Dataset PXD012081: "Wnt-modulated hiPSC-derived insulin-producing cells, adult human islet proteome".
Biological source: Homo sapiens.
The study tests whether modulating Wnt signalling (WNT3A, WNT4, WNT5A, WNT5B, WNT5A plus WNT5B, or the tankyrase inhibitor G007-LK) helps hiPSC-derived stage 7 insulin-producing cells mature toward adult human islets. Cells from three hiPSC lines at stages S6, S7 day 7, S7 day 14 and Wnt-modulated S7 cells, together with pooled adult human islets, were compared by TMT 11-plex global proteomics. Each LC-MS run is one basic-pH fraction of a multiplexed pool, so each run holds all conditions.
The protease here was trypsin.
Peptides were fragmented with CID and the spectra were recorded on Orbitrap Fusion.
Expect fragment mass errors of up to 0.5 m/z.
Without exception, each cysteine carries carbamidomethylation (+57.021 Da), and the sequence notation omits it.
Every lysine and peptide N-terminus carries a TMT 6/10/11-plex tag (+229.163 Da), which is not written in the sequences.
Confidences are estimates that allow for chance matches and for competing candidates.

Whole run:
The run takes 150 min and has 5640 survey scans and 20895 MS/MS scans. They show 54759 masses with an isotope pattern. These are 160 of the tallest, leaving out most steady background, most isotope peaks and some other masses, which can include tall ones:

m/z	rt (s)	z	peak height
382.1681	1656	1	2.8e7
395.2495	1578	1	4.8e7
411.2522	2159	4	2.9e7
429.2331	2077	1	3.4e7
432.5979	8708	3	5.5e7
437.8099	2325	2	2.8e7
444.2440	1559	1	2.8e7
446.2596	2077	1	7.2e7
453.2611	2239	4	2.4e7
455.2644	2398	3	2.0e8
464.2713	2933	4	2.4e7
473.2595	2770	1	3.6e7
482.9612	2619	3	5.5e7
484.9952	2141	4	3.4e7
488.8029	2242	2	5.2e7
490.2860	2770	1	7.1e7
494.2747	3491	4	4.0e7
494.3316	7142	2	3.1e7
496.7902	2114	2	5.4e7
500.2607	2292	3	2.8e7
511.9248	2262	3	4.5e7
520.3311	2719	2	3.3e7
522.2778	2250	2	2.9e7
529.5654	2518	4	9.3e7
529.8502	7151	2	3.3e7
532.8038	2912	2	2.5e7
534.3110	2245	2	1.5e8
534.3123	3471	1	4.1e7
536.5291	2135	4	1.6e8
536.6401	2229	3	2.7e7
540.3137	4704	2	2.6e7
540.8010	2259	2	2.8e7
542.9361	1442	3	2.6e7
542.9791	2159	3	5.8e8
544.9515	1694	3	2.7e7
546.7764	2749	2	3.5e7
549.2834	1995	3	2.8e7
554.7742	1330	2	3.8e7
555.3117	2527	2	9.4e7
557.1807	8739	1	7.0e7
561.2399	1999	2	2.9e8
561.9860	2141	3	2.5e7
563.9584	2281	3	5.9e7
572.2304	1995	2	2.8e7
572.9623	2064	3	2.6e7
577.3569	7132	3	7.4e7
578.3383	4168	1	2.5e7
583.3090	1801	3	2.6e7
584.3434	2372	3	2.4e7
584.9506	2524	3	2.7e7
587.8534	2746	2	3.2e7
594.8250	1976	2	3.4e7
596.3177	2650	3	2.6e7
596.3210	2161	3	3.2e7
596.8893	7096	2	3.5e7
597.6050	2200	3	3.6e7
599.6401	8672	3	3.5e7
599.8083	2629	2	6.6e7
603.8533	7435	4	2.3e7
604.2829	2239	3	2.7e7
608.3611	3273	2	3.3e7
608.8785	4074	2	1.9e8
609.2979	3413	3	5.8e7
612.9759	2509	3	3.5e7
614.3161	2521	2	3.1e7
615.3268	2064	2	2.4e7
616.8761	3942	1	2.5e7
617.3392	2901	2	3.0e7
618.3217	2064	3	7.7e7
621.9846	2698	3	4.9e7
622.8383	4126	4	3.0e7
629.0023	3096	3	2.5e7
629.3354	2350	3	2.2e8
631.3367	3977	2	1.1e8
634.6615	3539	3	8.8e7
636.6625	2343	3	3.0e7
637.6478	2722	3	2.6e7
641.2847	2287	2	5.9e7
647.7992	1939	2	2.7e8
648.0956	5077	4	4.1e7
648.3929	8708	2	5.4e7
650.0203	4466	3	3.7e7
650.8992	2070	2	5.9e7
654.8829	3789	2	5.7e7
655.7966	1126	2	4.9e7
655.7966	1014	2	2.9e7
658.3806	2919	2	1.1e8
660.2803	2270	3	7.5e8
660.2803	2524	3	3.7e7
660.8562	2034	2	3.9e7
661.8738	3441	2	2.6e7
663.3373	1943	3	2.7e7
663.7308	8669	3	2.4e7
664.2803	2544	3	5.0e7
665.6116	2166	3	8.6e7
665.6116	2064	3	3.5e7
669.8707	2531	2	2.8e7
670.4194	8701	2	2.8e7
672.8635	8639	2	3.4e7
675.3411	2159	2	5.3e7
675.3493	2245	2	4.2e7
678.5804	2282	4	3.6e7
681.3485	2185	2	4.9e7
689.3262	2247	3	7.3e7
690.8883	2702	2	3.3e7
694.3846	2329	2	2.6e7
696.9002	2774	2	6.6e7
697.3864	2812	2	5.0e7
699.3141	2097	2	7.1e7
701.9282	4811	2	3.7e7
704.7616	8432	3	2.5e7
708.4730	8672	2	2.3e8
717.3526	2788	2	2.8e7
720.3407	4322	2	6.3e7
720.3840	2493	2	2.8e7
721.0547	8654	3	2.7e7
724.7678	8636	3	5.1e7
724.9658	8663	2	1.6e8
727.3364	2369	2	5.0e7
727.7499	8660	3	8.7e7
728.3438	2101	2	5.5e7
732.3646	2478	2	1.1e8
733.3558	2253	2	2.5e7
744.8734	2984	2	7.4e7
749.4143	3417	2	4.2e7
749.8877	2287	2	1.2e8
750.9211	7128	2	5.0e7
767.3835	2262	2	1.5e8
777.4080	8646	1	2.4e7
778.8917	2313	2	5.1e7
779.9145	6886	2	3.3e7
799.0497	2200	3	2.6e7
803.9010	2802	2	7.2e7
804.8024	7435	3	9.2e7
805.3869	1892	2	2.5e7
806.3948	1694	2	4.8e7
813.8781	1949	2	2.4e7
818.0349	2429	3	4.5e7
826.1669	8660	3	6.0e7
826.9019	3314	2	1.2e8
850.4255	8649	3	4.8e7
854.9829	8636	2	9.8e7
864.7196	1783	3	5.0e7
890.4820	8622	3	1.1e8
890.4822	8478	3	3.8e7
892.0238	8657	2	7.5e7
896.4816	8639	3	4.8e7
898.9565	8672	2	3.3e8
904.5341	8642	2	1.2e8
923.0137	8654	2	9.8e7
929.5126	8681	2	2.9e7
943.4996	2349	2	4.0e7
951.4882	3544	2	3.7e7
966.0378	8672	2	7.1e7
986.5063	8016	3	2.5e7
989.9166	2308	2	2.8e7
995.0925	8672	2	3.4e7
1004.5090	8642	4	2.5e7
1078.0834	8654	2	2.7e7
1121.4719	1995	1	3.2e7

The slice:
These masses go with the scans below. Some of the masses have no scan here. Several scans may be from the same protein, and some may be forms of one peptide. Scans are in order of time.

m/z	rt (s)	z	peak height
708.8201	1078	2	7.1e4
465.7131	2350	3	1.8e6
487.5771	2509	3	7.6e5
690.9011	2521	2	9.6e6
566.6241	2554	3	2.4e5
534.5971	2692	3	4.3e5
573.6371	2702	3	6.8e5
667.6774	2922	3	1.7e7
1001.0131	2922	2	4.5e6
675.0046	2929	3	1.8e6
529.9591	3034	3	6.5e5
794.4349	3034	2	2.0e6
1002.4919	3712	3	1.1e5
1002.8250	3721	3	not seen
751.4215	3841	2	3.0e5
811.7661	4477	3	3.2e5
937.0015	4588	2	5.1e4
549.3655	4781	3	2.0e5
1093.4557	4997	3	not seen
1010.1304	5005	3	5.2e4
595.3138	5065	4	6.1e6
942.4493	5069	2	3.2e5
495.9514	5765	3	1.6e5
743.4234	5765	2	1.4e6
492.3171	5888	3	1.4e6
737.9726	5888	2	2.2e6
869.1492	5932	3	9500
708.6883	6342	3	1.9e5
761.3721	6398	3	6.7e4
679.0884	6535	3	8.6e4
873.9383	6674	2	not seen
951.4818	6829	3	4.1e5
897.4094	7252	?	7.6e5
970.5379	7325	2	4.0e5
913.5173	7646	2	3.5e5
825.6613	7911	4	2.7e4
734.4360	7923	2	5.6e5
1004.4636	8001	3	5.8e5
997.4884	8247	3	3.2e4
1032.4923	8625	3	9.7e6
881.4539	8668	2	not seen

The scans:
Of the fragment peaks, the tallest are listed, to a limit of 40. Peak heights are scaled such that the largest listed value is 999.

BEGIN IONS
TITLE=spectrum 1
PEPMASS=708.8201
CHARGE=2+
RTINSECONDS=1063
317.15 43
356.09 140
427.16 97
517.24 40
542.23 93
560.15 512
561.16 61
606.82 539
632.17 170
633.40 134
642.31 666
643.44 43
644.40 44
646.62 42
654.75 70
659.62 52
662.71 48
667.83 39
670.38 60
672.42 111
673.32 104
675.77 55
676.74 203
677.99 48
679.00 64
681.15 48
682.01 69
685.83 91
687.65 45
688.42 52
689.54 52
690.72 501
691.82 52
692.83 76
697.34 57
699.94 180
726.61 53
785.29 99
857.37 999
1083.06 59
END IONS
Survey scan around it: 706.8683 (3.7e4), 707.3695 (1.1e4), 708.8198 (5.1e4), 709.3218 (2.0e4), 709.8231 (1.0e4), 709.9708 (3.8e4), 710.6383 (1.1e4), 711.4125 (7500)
Matched peaks: 517.24 b3 | 542.23 y5-H2O | 560.15 y5 | 561.16 y5 isotope | 632.17 b4 | 699.94 prec-H2O 2+ | 785.29 y7 | 857.37 b6
Best match: EASDPQPEEAD, 99%
Protein: F-actin-capping protein subunit alpha-1 (CAPZA1, P52907)

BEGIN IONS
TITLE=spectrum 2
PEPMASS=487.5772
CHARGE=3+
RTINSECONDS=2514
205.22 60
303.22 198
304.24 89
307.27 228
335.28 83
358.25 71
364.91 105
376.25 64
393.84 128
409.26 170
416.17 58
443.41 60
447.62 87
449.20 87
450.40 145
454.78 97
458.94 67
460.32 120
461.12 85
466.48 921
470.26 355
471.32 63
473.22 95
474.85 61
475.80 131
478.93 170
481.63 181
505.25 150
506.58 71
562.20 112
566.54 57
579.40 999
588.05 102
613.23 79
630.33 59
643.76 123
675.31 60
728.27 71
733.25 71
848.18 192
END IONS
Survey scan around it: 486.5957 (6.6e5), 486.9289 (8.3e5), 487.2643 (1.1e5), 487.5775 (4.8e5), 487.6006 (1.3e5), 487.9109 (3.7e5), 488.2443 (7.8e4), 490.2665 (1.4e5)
Matched peaks: 307.27 y5 2+ | 358.25 b1 | 364.91 y6 2+ | 409.26 y3 | 449.20 y4-NH3 | 466.48 y4 | 478.93 y8 2+ | 481.63 prec-H2O 3+ | 505.25 b2 | 613.23 y5 | 643.76 b9 2+ | 728.27 y6 | 733.25 b4
Best match: QM(+15.99)LDDFGPHR, 99%
Protein: Uroporphyrinogen decarboxylase (UROD, P06132)

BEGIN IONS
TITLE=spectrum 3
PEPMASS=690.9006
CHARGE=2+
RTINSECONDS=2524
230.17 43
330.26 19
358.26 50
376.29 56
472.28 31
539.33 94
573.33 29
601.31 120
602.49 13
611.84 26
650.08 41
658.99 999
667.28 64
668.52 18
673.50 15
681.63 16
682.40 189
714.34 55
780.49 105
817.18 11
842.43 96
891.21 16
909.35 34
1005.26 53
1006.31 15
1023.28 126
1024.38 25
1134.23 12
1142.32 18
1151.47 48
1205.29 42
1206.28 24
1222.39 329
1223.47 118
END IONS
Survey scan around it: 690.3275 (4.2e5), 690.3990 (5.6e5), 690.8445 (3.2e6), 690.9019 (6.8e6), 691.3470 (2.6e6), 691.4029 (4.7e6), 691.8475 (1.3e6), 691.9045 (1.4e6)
Matched peaks: 330.26 a1 | 376.29 y1 | 472.28 b2 | 539.33 y2 | 573.33 a3 | 601.31 b3 | 602.49 b3 isotope | 667.28 y3 | 714.34 b4 | 780.49 y4 | 842.43 b5
Best match: QNELQYK, 99%
Protein: Carboxypeptidase B (CPB1, P15086)

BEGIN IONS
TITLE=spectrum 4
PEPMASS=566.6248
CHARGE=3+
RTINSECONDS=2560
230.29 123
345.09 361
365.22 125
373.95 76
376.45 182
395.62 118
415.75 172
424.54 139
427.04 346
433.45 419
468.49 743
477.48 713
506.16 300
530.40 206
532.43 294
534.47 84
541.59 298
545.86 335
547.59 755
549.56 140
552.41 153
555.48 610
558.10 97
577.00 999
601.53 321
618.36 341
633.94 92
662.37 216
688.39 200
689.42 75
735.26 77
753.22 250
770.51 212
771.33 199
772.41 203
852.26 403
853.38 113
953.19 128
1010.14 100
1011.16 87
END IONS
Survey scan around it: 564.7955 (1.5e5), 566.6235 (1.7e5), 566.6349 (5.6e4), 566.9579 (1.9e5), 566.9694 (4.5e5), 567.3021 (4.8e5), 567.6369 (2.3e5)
Matched peaks: 230.29 y5 3+ | 345.09 y5 2+ | 373.95 b4 2+ | 395.62 y6 2+ | 506.16 b6 2+ | 532.43 y4 | 541.59 y8 2+ | 688.39 y5 | 689.42 y5 isotope | 772.41 y6-NH3
Best match: NSWEYTRPPYR, 40%
Protein: Isoform 2 of Glyoxylate reductase/hydroxypyruvate reductase (GRHPR, Q9UBQ7-2), if the peptide is right

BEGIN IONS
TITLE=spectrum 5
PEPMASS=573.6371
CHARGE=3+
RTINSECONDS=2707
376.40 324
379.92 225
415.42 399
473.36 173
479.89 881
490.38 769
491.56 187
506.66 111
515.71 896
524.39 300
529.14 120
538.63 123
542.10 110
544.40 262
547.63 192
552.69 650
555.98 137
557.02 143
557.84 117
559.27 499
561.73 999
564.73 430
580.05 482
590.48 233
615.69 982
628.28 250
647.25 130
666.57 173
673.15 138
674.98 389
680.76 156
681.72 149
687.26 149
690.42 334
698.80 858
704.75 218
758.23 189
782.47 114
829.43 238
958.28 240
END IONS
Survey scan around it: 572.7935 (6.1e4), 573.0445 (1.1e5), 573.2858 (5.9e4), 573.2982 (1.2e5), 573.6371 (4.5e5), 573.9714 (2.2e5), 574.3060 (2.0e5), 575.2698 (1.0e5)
Matched peaks: 376.40 y1 | 415.42 b6 2+ | 479.89 b7 2+ | 490.38 y2 | 491.56 y2 isotope | 515.71 b8 2+ | 544.40 y3-NH3 | 559.27 b3 | 580.05 b9 2+ | 615.69 b10 2+ | 687.26 b4 | 690.42 y4 | 758.23 b5 | 829.43 b6
Best match: DDVQAAEAEANK, 99%
Protein: Neuromodulin (GAP43, P17677)

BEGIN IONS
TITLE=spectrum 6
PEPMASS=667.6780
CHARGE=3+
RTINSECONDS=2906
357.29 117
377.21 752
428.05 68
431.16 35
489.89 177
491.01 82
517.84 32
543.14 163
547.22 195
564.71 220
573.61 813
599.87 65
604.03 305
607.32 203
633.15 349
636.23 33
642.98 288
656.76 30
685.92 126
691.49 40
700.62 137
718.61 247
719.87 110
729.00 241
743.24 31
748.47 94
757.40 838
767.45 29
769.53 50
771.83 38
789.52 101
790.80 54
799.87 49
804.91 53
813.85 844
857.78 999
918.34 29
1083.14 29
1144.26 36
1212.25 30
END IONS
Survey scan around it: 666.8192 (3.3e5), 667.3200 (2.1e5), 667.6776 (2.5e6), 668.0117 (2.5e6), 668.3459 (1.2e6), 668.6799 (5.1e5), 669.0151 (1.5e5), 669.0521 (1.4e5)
Matched peaks: 718.61 y5 | 743.24 y12 2+ | 789.52 y6 | 813.85 b14 2+ | 857.78 b6
Best match: EASDPQPEEADGGLK, 90%
Protein: F-actin-capping protein subunit alpha-1 (CAPZA1, P52907)

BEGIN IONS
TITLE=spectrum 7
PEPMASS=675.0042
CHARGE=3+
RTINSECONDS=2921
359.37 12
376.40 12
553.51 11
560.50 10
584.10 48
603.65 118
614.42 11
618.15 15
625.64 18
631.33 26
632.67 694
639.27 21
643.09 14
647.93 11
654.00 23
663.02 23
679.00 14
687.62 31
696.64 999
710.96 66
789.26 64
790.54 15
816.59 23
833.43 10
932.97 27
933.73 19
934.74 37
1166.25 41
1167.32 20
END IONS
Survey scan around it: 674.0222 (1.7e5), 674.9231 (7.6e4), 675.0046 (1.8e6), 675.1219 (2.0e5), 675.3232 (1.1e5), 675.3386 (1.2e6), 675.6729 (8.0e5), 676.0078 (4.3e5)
Matched peaks: 584.10 y9 2+ | 603.65 y4 | 632.67 b4 | 687.62 y11-H2O 2+ | 696.64 y11 2+ | 710.96 b11 2+
Best match: EASDPQPEEADGGLK and a sodium ion in place of a proton (+21.982 Da), position not fixed by the fragments, 90%
Protein: F-actin-capping protein subunit alpha-1 (CAPZA1, P52907)

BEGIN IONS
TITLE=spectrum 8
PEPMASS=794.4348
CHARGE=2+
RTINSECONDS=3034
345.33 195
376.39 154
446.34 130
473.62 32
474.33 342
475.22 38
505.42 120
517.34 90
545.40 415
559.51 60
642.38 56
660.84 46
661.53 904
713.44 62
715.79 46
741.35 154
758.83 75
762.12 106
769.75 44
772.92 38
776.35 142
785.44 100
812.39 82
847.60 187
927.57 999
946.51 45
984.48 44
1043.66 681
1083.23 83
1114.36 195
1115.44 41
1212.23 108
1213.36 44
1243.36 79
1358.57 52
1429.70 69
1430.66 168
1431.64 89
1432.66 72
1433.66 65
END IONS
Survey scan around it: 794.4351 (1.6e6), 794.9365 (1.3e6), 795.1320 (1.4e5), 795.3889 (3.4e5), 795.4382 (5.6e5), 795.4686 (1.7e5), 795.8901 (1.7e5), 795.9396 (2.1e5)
Matched peaks: 345.33 b1 | 376.39 y1 | 446.34 a2 | 474.33 b2 | 475.22 b2 isotope | 505.42 y2 | 517.34 a3 | 545.40 b3 | 642.38 b4 | 661.53 y4 | 713.44 a5 | 741.35 b5 | 776.35 y5 | 785.44 prec-H2O 2+ | 812.39 b6 | 847.60 y6 | 927.57 b7 | 946.51 y7 | 984.48 b8 | 1043.66 y8
Best match: DEAPVADGVEK, 99%
Protein: Neuromodulin (GAP43, P17677)

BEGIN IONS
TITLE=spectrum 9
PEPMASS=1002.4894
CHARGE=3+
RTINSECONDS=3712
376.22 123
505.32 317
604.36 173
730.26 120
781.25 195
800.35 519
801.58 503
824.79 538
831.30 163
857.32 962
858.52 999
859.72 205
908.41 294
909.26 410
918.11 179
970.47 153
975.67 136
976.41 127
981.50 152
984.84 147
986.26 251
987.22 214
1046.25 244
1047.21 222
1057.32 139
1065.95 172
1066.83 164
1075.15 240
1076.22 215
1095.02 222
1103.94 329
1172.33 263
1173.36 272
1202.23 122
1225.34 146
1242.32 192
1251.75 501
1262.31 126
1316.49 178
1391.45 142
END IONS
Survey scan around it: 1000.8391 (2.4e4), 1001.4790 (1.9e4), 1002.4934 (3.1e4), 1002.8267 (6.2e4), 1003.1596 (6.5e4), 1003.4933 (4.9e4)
Matched peaks: 376.22 y1 | 505.32 y2 | 604.36 y3 | 730.26 b5 | 800.35 y5 | 824.79 b13 2+ | 831.30 b6 | 857.32 y6 | 908.41 b15-H2O 2+ | 918.11 b7 | 986.26 y7 | 1046.25 b8 | 1057.32 y8 | 1065.95 b18-H2O 2+ | 1075.15 b18 2+ | 1103.94 b19 2+ | 1172.33 y9 | 1262.31 b10
Best match: DSPSNTSQSEQQESVDAEGPVVEK, 99%
Protein: Chromodomain-helicase-DNA-binding protein 7 (CHD7, Q9P2D1)

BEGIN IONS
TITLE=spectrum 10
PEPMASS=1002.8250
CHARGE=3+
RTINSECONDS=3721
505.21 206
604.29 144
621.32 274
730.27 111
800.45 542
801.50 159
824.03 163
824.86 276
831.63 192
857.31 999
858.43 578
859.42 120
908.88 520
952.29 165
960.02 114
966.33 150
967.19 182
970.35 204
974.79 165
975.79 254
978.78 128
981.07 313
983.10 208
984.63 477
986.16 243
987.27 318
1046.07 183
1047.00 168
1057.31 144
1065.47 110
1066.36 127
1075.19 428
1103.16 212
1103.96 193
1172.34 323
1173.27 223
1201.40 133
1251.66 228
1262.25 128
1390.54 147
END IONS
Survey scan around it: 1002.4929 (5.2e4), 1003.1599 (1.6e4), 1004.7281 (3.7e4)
Matched peaks: 505.21 y2 | 604.29 y3 | 730.27 b5 | 800.45 y5 | 801.50 y5 isotope | 824.03 b13 2+ | 857.31 y6 | 858.43 y6 isotope | 974.79 b16 2+ | 986.16 y7 | 1057.31 y8 | 1075.19 b18 2+ | 1103.16 b19 2+ | 1172.34 y9 | 1173.27 y9 isotope | 1201.40 b21 2+ | 1262.25 b10 | 1390.54 b11
Best match: DSPSNTSQSEQQESVDAEGPVVEK via the M+1 peak, 95%
Protein: Chromodomain-helicase-DNA-binding protein 7 (CHD7, Q9P2D1)

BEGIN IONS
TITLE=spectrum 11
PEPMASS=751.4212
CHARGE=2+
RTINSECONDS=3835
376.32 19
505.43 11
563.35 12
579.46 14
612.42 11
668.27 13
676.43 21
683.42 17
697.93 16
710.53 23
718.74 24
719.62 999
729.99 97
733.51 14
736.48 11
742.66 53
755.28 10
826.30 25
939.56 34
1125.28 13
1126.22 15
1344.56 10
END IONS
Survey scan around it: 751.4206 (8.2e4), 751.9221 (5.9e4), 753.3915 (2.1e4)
Matched peaks: 376.32 y1 | 676.43 b4 | 742.66 prec-H2O 2+ | 826.30 y5 | 939.56 y6
Best match: M(+15.99)SVLASYEK, 90%
Protein: Endoplasmic reticulum transmembrane helix translocase (ATP13A1, Q9HD20)

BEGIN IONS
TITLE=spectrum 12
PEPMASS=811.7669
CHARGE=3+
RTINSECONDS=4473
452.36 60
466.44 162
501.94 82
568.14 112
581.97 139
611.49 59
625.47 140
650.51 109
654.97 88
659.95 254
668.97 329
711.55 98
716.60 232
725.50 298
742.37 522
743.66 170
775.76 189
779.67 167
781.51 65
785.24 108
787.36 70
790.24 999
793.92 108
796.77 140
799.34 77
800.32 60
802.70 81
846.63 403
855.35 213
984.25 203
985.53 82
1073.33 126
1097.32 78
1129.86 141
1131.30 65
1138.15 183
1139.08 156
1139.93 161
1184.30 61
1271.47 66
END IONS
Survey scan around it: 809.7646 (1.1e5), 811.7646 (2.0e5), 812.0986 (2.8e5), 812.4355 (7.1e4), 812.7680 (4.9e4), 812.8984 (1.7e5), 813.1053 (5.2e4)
Matched peaks: 466.44 b4 2+ | 501.94 b5 2+ | 581.97 b6 2+ | 625.47 b7 2+ | 659.95 b8-H2O 2+ | 668.97 b8 2+ | 716.60 y12 2+ or b9-H2O 2+ | 725.50 b9 2+ | 742.37 y6 | 790.24 b10 2+ | 846.63 b11 2+ | 855.35 y7 | 984.25 y8 | 985.53 b5-NH3 | 1073.33 b15 2+ | 1097.32 y9 | 1129.86 b16 2+ | 1184.30 y10 | 1271.47 y11
Best match: TKNEACSSLELPNNEIR, 99%
Protein: Inactive N-acetylated-alpha-linked acidic dipeptidase-like protein 2 (NAALADL2, Q58DX5)

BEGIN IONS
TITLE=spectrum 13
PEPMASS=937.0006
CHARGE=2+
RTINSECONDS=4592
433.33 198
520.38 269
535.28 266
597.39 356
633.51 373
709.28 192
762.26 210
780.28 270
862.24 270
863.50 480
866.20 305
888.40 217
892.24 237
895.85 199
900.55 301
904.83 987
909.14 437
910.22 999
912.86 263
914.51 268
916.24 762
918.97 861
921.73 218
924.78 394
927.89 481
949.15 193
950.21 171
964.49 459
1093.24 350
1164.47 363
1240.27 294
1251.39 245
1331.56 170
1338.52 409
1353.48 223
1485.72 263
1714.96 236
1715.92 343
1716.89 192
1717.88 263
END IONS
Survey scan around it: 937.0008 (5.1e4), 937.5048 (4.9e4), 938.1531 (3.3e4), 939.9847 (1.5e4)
Matched peaks: 433.33 y2 | 520.38 y3 | 535.28 b3 | 633.51 y4 | 709.28 b5 | 762.26 y5 or b6-H2O | 780.28 b6 | 863.50 y6 | 909.14 b7 | 927.89 prec-H2O 2+ | 964.49 y7 | 1093.24 y8 | 1164.47 y9 | 1240.27 b10 | 1251.39 y10 | 1338.52 y11 | 1353.48 b11 | 1485.72 y12
Best match: SAFSSAETTELSGK, 99%
Protein: Dehydrogenase/reductase SDR family member 1 (DHRS1, Q96LJ7)

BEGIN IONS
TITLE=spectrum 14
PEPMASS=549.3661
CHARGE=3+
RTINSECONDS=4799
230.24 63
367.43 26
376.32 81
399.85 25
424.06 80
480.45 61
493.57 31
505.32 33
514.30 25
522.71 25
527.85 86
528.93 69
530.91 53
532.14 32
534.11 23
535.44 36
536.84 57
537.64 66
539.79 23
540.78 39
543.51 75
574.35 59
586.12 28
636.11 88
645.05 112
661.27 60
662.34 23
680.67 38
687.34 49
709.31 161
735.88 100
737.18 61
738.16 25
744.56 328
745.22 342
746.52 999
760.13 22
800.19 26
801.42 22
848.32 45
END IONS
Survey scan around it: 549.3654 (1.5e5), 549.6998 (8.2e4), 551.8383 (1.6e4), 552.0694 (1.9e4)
Matched peaks: 376.32 y1 | 424.06 y3 2+ | 480.45 y4 2+ | 574.35 b4 | 636.11 b8 2+ or y7-H2O 2+ | 645.05 y7 2+ | 680.67 y8 2+ | 687.34 b5
Best match: GASEIILKK, 65% or GASEILLKK, 35%
Leucine and isoleucine cannot be told apart here.
Protein: Plasma membrane calcium-transporting ATPase 1 (ATP2B1, P20020) (or a close relative)

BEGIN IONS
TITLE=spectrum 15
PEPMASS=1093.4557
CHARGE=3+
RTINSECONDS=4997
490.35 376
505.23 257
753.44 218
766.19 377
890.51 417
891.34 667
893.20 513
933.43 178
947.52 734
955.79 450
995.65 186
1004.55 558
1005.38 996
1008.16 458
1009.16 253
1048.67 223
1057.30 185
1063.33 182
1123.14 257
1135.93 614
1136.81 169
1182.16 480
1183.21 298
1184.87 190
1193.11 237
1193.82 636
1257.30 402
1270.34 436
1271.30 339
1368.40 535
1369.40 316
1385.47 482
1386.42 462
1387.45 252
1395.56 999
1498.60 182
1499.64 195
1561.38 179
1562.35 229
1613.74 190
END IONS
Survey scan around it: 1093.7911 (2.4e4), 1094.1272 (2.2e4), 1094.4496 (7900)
Matched peaks: 490.35 y2 | 505.23 b2 | 753.44 b11 2+ | 766.19 b4 | 891.34 b13 2+ | 893.20 y5 | 947.52 b14 2+ | 955.79 y13 2+ | 995.65 b15-H2O 2+ | 1005.38 b15 2+ | 1008.16 y6 | 1009.16 y6 isotope | 1048.67 y15 2+ | 1123.14 y7 | 1135.93 b17 2+ | 1182.16 b8 | 1183.21 b8 isotope | 1184.87 b18-H2O 2+ or b18-NH3 2+ | 1193.82 b18 2+ | 1257.30 y19 2+ | 1270.34 y8 | 1271.30 y8 isotope | 1368.40 b10 | 1369.40 b10 isotope | 1385.47 y9 | 1386.42 y9 isotope | 1498.60 y10 | 1499.64 y10 isotope | 1613.74 y11
Best match: CDCTPGYVGEHCDIDFDDCQDNK, 99%
Protein: Slit homolog 2 protein (SLIT2, O94813)

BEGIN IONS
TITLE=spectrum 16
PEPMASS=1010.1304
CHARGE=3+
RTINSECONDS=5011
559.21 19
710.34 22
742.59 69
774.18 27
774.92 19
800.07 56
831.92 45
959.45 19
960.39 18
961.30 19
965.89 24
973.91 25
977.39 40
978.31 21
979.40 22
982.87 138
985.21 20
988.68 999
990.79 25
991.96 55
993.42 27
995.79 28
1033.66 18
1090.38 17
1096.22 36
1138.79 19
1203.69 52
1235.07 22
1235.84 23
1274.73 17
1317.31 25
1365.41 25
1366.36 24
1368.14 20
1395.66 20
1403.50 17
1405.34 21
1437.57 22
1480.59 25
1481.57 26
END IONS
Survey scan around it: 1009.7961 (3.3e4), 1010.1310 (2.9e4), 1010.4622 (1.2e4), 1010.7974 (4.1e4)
Matched peaks: 831.92 y14 2+ | 977.39 b6 | 978.31 b6 isotope | 988.68 y17-H2O 2+ | 1235.07 y21 2+ | 1365.41 b10 | 1366.36 b10 isotope | 1480.59 b11 | 1481.57 b11 isotope
Best match: TVECEEGSEDDESLREM(+15.99)VELAAQR via the M+1 peak, 90%
Protein: Cleavage and polyadenylation specificity factor subunit 3 (CPSF3, Q9UKF6)

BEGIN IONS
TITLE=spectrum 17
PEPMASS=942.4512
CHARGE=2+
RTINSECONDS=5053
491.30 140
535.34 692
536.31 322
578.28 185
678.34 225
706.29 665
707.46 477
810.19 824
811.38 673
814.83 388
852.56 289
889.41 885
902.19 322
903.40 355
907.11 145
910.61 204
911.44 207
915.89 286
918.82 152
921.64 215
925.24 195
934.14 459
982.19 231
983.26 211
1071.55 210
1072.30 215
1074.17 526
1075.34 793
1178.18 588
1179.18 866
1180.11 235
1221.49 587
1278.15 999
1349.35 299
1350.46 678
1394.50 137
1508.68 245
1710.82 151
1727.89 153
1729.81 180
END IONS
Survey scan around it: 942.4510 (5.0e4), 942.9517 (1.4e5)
Matched peaks: 491.30 b2 or y8 2+ | 535.34 y4 | 536.31 y4 isotope | 578.28 b3 | 678.34 a4 | 706.29 b4 | 810.19 y6 | 902.19 b6 | 907.11 y7-H2O | 925.24 y7 | 934.14 prec-NH3 2+ | 982.19 y8 | 1074.17 b8 | 1178.18 y10 | 1349.35 b10
Best match: FNSQPVGDCDFNVR, 99%
Protein: mRNA-capping enzyme (RNGTT, O60942)

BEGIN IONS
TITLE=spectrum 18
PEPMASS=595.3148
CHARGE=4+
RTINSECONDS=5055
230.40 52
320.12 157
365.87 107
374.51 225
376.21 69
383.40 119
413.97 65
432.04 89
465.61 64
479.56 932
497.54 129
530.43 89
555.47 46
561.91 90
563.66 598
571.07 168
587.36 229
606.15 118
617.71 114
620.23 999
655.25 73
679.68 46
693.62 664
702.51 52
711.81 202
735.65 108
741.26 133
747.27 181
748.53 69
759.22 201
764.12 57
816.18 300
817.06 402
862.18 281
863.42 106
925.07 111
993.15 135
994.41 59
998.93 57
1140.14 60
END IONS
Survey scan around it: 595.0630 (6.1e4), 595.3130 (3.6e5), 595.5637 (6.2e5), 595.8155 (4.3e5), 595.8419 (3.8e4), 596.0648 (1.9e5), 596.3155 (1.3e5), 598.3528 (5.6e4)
Matched peaks: 374.51 y6 2+ | 383.40 y3 | 479.56 b5 2+ | 497.54 y8 2+ | 530.43 y4 | 561.91 y9-H2O 2+ | 563.66 b7 2+ | 571.07 y9 2+ | 587.36 y5 | 620.23 b8 2+ | 693.62 b9 2+ or y16 3+ | 702.51 y12-H2O 2+ | 711.81 y12 2+ or b15 3+ | 735.65 b16 3+ | 747.27 y6 | 759.22 b10 2+ | 816.18 b11 2+ | 862.18 y7 | 925.07 b13 2+ | 993.15 y8 | 998.93 b14 2+
Best match: AGQNKPAIFMDCGFHAR, 99%
Protein: Carboxypeptidase B (CPB1, P15086)

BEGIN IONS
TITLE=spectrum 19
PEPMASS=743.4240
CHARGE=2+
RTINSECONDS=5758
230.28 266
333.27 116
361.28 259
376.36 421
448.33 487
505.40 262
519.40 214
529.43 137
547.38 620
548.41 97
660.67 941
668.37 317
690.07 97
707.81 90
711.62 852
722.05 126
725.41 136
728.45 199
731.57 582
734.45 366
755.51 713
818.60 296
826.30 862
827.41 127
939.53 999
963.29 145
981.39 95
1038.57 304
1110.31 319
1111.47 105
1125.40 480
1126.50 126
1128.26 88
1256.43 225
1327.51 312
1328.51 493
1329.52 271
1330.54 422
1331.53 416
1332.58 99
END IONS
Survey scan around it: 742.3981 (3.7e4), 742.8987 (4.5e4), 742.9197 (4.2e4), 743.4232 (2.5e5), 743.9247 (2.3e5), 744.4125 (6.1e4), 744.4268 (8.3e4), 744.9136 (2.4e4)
Compared with scan 11, the neutral mass is about 15.99 Da lighter. Recurring here: that scan's y1, y5 and y6. Shifted by that mass: that scan's b4 to 660.67.
Matched peaks: 333.27 a1 | 361.28 b1 | 376.36 y1 | 448.33 b2 | 505.40 y2 | 519.40 a3 | 529.43 b3-H2O | 547.38 b3 | 548.41 b3 isotope | 660.67 b4 | 668.37 y3 | 731.57 b5 | 734.45 prec-H2O 2+ | 755.51 y4 | 818.60 b6 | 826.30 y5 | 827.41 y5 isotope | 939.53 y6 | 981.39 b7 | 1038.57 y7 | 1125.40 y8 | 1126.50 y8 isotope
Best match: MSVLASYEK, 99%
Protein: Endoplasmic reticulum transmembrane helix translocase (ATP13A1, Q9HD20)

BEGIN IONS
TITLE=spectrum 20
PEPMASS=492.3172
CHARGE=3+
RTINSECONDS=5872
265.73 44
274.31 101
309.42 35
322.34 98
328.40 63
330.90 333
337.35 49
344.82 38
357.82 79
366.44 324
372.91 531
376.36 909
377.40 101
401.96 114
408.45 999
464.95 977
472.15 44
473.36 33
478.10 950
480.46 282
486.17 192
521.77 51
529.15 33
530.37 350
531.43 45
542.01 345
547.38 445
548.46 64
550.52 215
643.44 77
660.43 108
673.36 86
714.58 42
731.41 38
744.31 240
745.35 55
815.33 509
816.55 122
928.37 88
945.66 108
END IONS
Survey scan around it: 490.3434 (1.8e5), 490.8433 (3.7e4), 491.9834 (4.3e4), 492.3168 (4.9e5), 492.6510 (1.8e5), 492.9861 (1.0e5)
Matched peaks: 274.31 b3 2+ | 337.35 y4 2+ | 366.44 b5 2+ | 372.91 y5 2+ | 376.36 y1 | 377.40 y1 isotope | 401.96 b6 2+ | 464.95 y7 2+ | 472.15 y2-NH3 | 486.17 prec-H2O 3+ | 547.38 b3 | 548.46 b3 isotope | 550.52 b9 2+ | 673.36 y4 | 731.41 b5 | 744.31 y5 | 745.35 y5 isotope | 928.37 y7
Best match: LGFPSALALK, 85%
Protein: Polycystin-1-like protein 3 (PKD1L3, Q7Z443)

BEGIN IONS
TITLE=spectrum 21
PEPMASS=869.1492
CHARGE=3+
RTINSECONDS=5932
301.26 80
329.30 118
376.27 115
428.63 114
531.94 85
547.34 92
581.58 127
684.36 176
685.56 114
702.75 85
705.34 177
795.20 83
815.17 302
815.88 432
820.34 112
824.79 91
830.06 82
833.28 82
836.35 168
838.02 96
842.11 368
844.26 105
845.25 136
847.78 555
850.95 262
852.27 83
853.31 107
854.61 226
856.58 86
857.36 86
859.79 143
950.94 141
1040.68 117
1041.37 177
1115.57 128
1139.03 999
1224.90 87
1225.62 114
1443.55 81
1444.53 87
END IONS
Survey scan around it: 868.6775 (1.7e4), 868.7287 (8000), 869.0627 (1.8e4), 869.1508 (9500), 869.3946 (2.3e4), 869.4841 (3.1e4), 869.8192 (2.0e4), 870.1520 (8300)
Matched peaks: 301.26 a1 | 329.30 b1 | 376.27 y1 | 705.34 y4 | 820.34 y5 | 844.26 b11 2+ | 950.94 b13 2+ | 1041.37 y14 2+ | 1115.57 b16 2+ | 1139.03 y16 2+
Best match: VPVPEDKYTAQVDAEEK, 90%
Protein: ATP synthase peripheral stalk subunit d, mitochondrial (ATP5PD, O75947)

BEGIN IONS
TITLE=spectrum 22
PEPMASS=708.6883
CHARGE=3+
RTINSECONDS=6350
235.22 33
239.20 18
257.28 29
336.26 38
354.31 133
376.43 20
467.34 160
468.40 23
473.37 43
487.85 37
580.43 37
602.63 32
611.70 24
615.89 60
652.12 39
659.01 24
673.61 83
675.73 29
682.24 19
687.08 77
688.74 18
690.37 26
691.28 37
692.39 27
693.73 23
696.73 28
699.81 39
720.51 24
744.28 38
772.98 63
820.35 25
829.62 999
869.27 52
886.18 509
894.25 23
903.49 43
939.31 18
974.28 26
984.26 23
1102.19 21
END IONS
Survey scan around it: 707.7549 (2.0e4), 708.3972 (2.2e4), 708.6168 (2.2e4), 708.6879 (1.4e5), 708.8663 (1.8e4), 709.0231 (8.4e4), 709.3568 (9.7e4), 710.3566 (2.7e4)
Matched peaks: 257.28 y2 | 336.26 y3-H2O | 354.31 y3 | 467.34 y4 | 468.40 y4 isotope | 580.43 y5 | 615.89 b9 2+ | 690.37 y6-H2O | 772.98 b11 2+ | 829.62 b12 2+ | 886.18 b13 2+ | 903.49 b6
Best match: CQADAQAQQWQLLPHT, 99%
Protein: Polypeptide N-acetylgalactosaminyltransferase 16 (GALNT16, Q8N428)

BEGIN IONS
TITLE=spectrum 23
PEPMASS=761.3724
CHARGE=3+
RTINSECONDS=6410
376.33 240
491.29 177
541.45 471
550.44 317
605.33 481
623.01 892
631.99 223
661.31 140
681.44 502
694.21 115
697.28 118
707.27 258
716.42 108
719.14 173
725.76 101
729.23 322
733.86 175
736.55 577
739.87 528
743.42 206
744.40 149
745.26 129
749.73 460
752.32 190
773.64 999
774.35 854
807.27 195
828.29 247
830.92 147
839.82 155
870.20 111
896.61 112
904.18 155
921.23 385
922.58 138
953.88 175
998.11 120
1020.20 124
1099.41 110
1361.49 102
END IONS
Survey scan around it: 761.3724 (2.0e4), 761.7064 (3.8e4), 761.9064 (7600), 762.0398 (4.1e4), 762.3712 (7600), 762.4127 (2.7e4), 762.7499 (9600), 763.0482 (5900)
Matched peaks: 376.33 y1 | 491.29 y2 | 541.45 b7-H2O 2+ | 550.44 b7 2+ | 605.33 y3 | 623.01 b8-H2O 2+ | 631.99 b8 2+ | 681.44 b9 2+ | 707.27 b4 | 729.23 b10-H2O 2+ | 736.55 y4 | 773.64 b11 2+ | 807.27 y5 | 839.82 b12 2+ | 870.20 b5 | 896.61 b13 2+ | 921.23 y6 | 953.88 b14 2+ | 1099.41 b7 | 1361.49 b9
Best match: CM(+15.99)AVYQTYVNAMNDK, 99%
Protein: Cleavage and polyadenylation specificity factor subunit 3 (CPSF3, Q9UKF6)

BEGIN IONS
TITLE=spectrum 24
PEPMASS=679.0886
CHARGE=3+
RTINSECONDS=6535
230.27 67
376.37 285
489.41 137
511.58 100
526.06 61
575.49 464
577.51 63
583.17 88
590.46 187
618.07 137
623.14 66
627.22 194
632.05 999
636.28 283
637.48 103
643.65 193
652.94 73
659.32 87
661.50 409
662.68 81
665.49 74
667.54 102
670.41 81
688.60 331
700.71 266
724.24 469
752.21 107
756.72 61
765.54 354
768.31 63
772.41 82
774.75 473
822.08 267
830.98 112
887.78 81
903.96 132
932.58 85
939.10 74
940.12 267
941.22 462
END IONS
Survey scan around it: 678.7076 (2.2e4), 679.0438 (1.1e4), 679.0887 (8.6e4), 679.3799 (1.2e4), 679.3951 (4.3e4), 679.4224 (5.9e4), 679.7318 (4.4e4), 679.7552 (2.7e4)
Matched peaks: 376.37 y1 | 526.06 y5 2+ | 583.17 y6 2+ | 632.05 y7 2+ | 636.28 y3 | 659.32 b5 | 688.60 y8 2+ | 700.71 b10 2+ | 724.24 y9 2+ | 768.31 y10 2+ | 772.41 b6 | 830.98 b12 2+
Best match: SALSAIVNGKPYK, 99%
Protein: Acyl-CoA synthetase short-chain family member 3, mitochondrial (ACSS3, Q9H6R3)

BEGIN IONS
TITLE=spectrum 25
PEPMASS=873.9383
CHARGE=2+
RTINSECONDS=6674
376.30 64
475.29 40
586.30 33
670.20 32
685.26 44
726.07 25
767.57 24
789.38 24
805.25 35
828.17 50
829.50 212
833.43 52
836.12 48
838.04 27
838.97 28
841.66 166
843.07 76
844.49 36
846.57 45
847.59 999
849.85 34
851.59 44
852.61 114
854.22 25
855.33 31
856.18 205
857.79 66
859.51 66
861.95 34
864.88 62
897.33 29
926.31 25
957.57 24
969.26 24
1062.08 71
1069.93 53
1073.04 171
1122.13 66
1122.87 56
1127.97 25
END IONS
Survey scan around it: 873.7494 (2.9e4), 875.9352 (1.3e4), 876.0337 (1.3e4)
Matched peaks: 586.30 b3 | 685.26 b4 | 836.12 y6 | 864.88 prec-H2O 2+
Best match: LENVPEWVCESR, 90%
Protein: PH domain leucine-rich repeat-containing protein phosphatase 1 (PHLPP1, O60346)

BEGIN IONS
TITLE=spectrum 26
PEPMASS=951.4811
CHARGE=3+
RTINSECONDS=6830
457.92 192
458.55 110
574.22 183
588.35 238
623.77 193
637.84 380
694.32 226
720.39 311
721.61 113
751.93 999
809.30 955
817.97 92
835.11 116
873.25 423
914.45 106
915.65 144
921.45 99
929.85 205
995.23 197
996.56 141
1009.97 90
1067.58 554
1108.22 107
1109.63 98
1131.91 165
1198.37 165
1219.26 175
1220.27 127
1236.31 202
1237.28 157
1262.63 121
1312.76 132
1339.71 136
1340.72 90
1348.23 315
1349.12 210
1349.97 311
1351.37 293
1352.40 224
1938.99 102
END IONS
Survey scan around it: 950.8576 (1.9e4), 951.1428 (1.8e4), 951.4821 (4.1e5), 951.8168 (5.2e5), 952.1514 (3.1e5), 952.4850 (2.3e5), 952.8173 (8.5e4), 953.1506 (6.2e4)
Matched peaks: 457.92 b4 2+ or b2 | 574.22 y5-NH3 | 588.35 b6 2+ | 637.84 b7 2+ | 694.32 b8 2+ | 720.39 y6 | 751.93 b9 2+ | 809.30 b10 2+ | 835.11 y7 | 873.25 b11 2+ | 914.45 b4 | 921.45 y15 2+ | 929.85 b12 2+ | 995.23 y8 | 1009.97 b13 2+ | 1108.22 y9 | 1131.91 b15 2+ | 1198.37 y18 2+ | 1219.26 y10-NH3 | 1220.27 y10-NH3 isotope | 1236.31 y10 | 1237.28 y10 isotope | 1262.63 y19 2+ | 1339.71 b19 2+ | 1351.37 y11 | 1352.40 y11 isotope
Best match: VEVKPYVLDDQLCDECQGAR, 99%
Protein: Cytoplasmic polyadenylation element-binding protein 4 (CPEB4, Q17RY0)

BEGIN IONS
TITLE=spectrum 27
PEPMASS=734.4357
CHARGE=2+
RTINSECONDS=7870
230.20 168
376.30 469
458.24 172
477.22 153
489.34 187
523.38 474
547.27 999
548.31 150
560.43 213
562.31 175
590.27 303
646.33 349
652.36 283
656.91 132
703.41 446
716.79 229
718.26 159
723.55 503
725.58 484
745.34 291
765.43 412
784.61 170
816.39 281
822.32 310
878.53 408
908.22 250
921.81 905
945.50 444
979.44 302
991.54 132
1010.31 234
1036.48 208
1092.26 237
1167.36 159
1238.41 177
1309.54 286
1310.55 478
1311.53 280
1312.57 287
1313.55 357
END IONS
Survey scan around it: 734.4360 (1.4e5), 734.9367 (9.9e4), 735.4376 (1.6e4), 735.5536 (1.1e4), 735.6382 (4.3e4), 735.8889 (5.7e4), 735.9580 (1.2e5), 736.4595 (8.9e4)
Matched peaks: 376.30 y1 | 477.22 b2 | 523.38 y2 | 562.31 a3 | 590.27 b3 | 652.36 y3 | 703.41 b4 | 725.58 prec-H2O 2+ | 765.43 y4 | 816.39 b5 | 878.53 y5 | 945.50 b6 | 991.54 y6
Best match: SCIILEFK, 99%
Protein: Cleavage and polyadenylation specificity factor subunit 3 (CPSF3, Q9UKF6)

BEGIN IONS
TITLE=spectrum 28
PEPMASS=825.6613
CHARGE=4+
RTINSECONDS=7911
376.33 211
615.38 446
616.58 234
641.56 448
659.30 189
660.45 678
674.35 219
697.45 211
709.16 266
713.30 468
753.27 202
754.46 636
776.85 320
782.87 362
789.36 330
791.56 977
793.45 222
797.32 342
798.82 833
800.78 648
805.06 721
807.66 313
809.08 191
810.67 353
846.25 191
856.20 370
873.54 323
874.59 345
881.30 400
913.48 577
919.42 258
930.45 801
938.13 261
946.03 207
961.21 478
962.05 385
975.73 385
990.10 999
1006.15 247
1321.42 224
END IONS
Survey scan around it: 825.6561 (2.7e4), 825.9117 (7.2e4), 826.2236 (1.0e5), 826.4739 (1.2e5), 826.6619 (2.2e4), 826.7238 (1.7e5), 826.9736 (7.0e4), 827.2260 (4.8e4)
Matched peaks: 376.33 y1 | 641.56 y16 3+ | 659.30 y4-H2O | 660.45 y17 3+ or y4-NH3 | 791.56 y12 2+ | 846.25 b5 | 856.20 y13 2+ | 913.48 y15 2+ | 938.13 y23 3+ | 975.73 b24 3+ | 990.10 y17 2+ | 1321.42 b8
Best match: CVELDCWEGPGGEPVIYHGHTLTSK, 90%
Protein: 1-phosphatidylinositol 4,5-bisphosphate phosphodiesterase delta-3 (PLCD3, Q8N3E9)

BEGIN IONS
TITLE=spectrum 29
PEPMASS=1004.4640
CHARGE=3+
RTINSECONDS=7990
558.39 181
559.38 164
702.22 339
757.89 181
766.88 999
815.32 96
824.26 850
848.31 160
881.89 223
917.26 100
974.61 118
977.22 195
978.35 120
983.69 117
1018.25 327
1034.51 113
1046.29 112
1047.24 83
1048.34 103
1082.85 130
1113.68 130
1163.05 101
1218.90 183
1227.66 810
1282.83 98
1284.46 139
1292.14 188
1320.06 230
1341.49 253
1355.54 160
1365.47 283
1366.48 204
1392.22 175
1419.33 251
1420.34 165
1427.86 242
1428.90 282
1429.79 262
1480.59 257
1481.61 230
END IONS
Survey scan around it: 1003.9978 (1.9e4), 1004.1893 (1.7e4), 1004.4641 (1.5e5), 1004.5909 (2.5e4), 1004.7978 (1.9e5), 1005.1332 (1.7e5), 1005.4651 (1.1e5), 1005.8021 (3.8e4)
Matched peaks: 558.39 y5 | 702.22 y12 2+ | 766.88 y13 2+ | 824.26 y14 2+ | 848.31 b5 | 881.89 y15 2+ | 917.26 y8 | 974.61 b15-H2O 2+ | 983.69 b15 2+ | 1018.25 y18 2+ | 1034.51 b7 | 1046.29 y9 | 1047.24 y9 isotope | 1048.34 b16 2+ | 1082.85 y19 2+ | 1113.68 b17 2+ | 1163.05 b18 2+ | 1284.46 b20 2+ | 1320.06 b21 2+ | 1341.49 y23 2+ | 1355.54 b22 2+ | 1365.47 b10 | 1366.48 b10 isotope | 1419.33 b23 2+ | 1480.59 b11 | 1481.61 b11 isotope
Best match: TVECEEGSEDDESLREMVELAAQR, 99%
Protein: Cleavage and polyadenylation specificity factor subunit 3 (CPSF3, Q9UKF6)

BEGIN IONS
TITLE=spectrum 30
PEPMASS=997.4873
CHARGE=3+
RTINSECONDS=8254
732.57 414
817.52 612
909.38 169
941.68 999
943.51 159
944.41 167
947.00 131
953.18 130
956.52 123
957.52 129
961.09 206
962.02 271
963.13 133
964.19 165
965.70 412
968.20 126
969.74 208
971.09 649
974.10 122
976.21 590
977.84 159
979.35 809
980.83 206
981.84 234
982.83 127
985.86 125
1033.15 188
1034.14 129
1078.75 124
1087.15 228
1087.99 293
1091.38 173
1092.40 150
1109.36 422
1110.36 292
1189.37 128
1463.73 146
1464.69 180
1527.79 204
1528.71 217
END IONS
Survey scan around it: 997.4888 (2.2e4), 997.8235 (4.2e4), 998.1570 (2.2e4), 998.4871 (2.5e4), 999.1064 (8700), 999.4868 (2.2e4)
Matched peaks: 732.57 b11 2+ | 817.52 y7 | 909.38 b6 | 941.68 y16 2+ | 979.35 b15 2+ | 1087.99 b17 2+ | 1109.36 b8 | 1110.36 b8 isotope | 1463.73 b11 | 1527.79 y13 | 1528.71 y13 isotope
Best match: NHN(+0.98)SLLSLPQEPYSFSEPAQQAM(+15.99)R, 25% or N(+0.98)HNSLLSLPQEPYSFSEPAQQAM(+15.99)R, 20% or NHN(+0.98)SLLSLPQEPYSFSEP(+15.99)AQQAMR, 5%
Positional isomers that this scan does not fully resolve.
Protein: Lysosomal alpha-glucosidase (GAA, P10253), if the peptide is right

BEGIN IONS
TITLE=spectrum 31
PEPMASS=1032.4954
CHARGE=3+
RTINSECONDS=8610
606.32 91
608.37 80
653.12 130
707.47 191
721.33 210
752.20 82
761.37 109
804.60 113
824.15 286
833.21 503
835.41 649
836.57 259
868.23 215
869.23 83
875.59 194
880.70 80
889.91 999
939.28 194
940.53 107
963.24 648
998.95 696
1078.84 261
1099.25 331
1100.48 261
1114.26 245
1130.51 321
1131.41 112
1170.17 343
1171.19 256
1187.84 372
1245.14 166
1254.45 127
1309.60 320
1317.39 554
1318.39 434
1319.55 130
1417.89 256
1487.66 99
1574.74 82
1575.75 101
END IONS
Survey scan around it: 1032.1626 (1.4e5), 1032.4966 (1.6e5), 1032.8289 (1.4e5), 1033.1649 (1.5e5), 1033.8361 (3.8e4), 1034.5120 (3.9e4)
Matched peaks: 606.32 y5 | 608.37 b4 | 653.12 b11 2+ | 707.47 b5 | 721.33 y6 | 761.37 b13 2+ | 804.60 b14 2+ | 833.21 b15 2+ | 835.41 b6 | 836.57 b6 isotope | 868.23 y7 | 869.23 y7 isotope | 889.91 b16 2+ | 939.28 y8 | 963.24 b17 2+ | 998.95 b18 2+ | 1078.84 b19 2+ | 1099.25 y9 | 1114.26 b20 2+ | 1130.51 y21 2+ | 1170.17 y10 | 1171.19 y10 isotope | 1187.84 b21 2+ | 1245.14 b22 2+ | 1309.60 b23 2+ | 1317.39 y11 | 1318.39 y11 isotope | 1487.66 y13 | 1574.74 y14
Best match: VHAAVQPGSLDSESGIFACAFDQSESR via the M+1 peak, 55% or VHAAVQ(+0.98)PGSLDSESGIFACAFDQSESR, 30%
Protein: Pleiotropic regulator 1 (PLRG1, O43660)

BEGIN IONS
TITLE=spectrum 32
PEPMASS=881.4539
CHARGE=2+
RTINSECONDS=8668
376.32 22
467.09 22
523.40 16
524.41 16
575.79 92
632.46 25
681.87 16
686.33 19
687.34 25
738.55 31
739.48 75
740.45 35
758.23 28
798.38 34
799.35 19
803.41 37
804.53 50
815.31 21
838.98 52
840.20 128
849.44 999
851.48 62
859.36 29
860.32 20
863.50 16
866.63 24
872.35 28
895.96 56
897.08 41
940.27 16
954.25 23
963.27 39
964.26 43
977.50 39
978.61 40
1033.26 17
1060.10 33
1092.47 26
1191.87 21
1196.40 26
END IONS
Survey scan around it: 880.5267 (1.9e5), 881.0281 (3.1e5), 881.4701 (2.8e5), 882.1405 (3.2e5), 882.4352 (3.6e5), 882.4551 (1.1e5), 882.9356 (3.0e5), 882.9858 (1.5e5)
Matched peaks: 798.38 b5-NH3 | 799.35 b5-NH3 isotope | 815.31 b5 | 859.36 y6-NH3 | 860.32 y6-NH3 isotope
Best match: WTQLGAFYPFM(+15.99)R, 90%
Protein: Lysosomal alpha-glucosidase (GAA, P10253)

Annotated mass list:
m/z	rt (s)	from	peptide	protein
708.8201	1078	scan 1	EASDPQPEEAD	CAPZA1
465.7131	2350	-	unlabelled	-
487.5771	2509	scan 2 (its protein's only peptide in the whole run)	QM(+15.99)LDDFGPHR	UROD (rests on one peptide)
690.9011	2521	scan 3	QNELQYK	CPB1
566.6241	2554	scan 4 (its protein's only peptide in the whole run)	NSWEYTRPPYR (only a guess)	GRHPR, if the peptide is right (rests on one peptide)
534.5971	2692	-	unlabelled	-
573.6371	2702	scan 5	DDVQAAEAEANK	GAP43
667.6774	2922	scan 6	EASDPQPEEADGGLK	CAPZA1
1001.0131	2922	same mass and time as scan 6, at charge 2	EASDPQPEEADGGLK	CAPZA1
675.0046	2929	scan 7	EASDPQPEEADGGLK with a sodium ion in place of a proton (+21.982 Da); the site is not settled	CAPZA1
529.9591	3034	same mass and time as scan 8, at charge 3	DEAPVADGVEK	GAP43
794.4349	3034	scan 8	DEAPVADGVEK	GAP43
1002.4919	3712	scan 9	DSPSNTSQSEQQESVDAEGPVVEK	CHD7
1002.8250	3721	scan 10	DSPSNTSQSEQQESVDAEGPVVEK via the M+1 peak	CHD7
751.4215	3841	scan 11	M(+15.99)SVLASYEK	ATP13A1
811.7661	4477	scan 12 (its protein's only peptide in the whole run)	TKNEACSSLELPNNEIR	NAALADL2 (rests on one peptide)
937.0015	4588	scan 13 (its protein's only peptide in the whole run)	SAFSSAETTELSGK	DHRS1 (rests on one peptide)
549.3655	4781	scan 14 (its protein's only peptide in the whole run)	GASEIILKK (I or L uncertain)	ATP2B1 (or a close relative) (rests on one peptide)
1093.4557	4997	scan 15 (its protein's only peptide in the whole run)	CDCTPGYVGEHCDIDFDDCQDNK	SLIT2 (rests on one peptide)
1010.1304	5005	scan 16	TVECEEGSEDDESLREM(+15.99)VELAAQR via the M+1 peak	CPSF3
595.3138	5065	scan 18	AGQNKPAIFMDCGFHAR	CPB1
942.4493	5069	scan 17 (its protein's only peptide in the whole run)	FNSQPVGDCDFNVR	RNGTT (rests on one peptide)
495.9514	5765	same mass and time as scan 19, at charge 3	MSVLASYEK	ATP13A1
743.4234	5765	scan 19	MSVLASYEK	ATP13A1
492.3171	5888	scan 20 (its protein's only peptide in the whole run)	LGFPSALALK	PKD1L3 (rests on one peptide)
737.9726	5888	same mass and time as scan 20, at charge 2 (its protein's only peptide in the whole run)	LGFPSALALK	PKD1L3 (rests on one peptide)
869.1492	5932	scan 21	VPVPEDKYTAQVDAEEK	ATP5PD
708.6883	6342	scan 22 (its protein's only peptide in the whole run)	CQADAQAQQWQLLPHT	GALNT16 (rests on one peptide)
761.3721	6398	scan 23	CM(+15.99)AVYQTYVNAMNDK	CPSF3
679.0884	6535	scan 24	SALSAIVNGKPYK	ACSS3
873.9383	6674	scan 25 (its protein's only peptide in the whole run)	LENVPEWVCESR	PHLPP1 (rests on one peptide)
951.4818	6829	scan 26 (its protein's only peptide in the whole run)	VEVKPYVLDDQLCDECQGAR	CPEB4 (rests on one peptide)
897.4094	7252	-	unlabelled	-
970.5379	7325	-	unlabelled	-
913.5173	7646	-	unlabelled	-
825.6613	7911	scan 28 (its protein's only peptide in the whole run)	CVELDCWEGPGGEPVIYHGHTLTSK	PLCD3 (rests on one peptide)
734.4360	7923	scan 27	SCIILEFK	CPSF3
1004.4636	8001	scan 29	TVECEEGSEDDESLREMVELAAQR	CPSF3
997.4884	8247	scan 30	NHN(+0.98)SLLSLPQEPYSFSEPAQQAM(+15.99)R (only a guess)	GAA, if the peptide is right
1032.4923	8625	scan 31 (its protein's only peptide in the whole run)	VHAAVQPGSLDSESGIFACAFDQSESR via the M+1 peak (modification uncertain)	PLRG1 (rests on one peptide)
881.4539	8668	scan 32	WTQLGAFYPFM(+15.99)R	GAA

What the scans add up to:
- Scans 1, 6 and 7: 2 peptides of F-actin-capping protein subunit alpha-1 (CAPZA1, P52907). These scans cover residues 104-118 of its 286 residues.
- Scans 3 and 18: 2 peptides of Carboxypeptidase B (CPB1, P15086). These scans cover residues 85-91 and 162-178 of its 417 residues.
- Scans 5 and 8: 2 peptides of Neuromodulin (GAP43, P17677). These scans cover residues 57-68 and 70-80 of its 238 residues.
- Scans 16, 23, 27 and 29: 3 peptides of Cleavage and polyadenylation specificity factor subunit 3 (CPSF3, Q9UKF6). These scans cover residues 26-33, 278-292 and 652-675 of its 684 residues.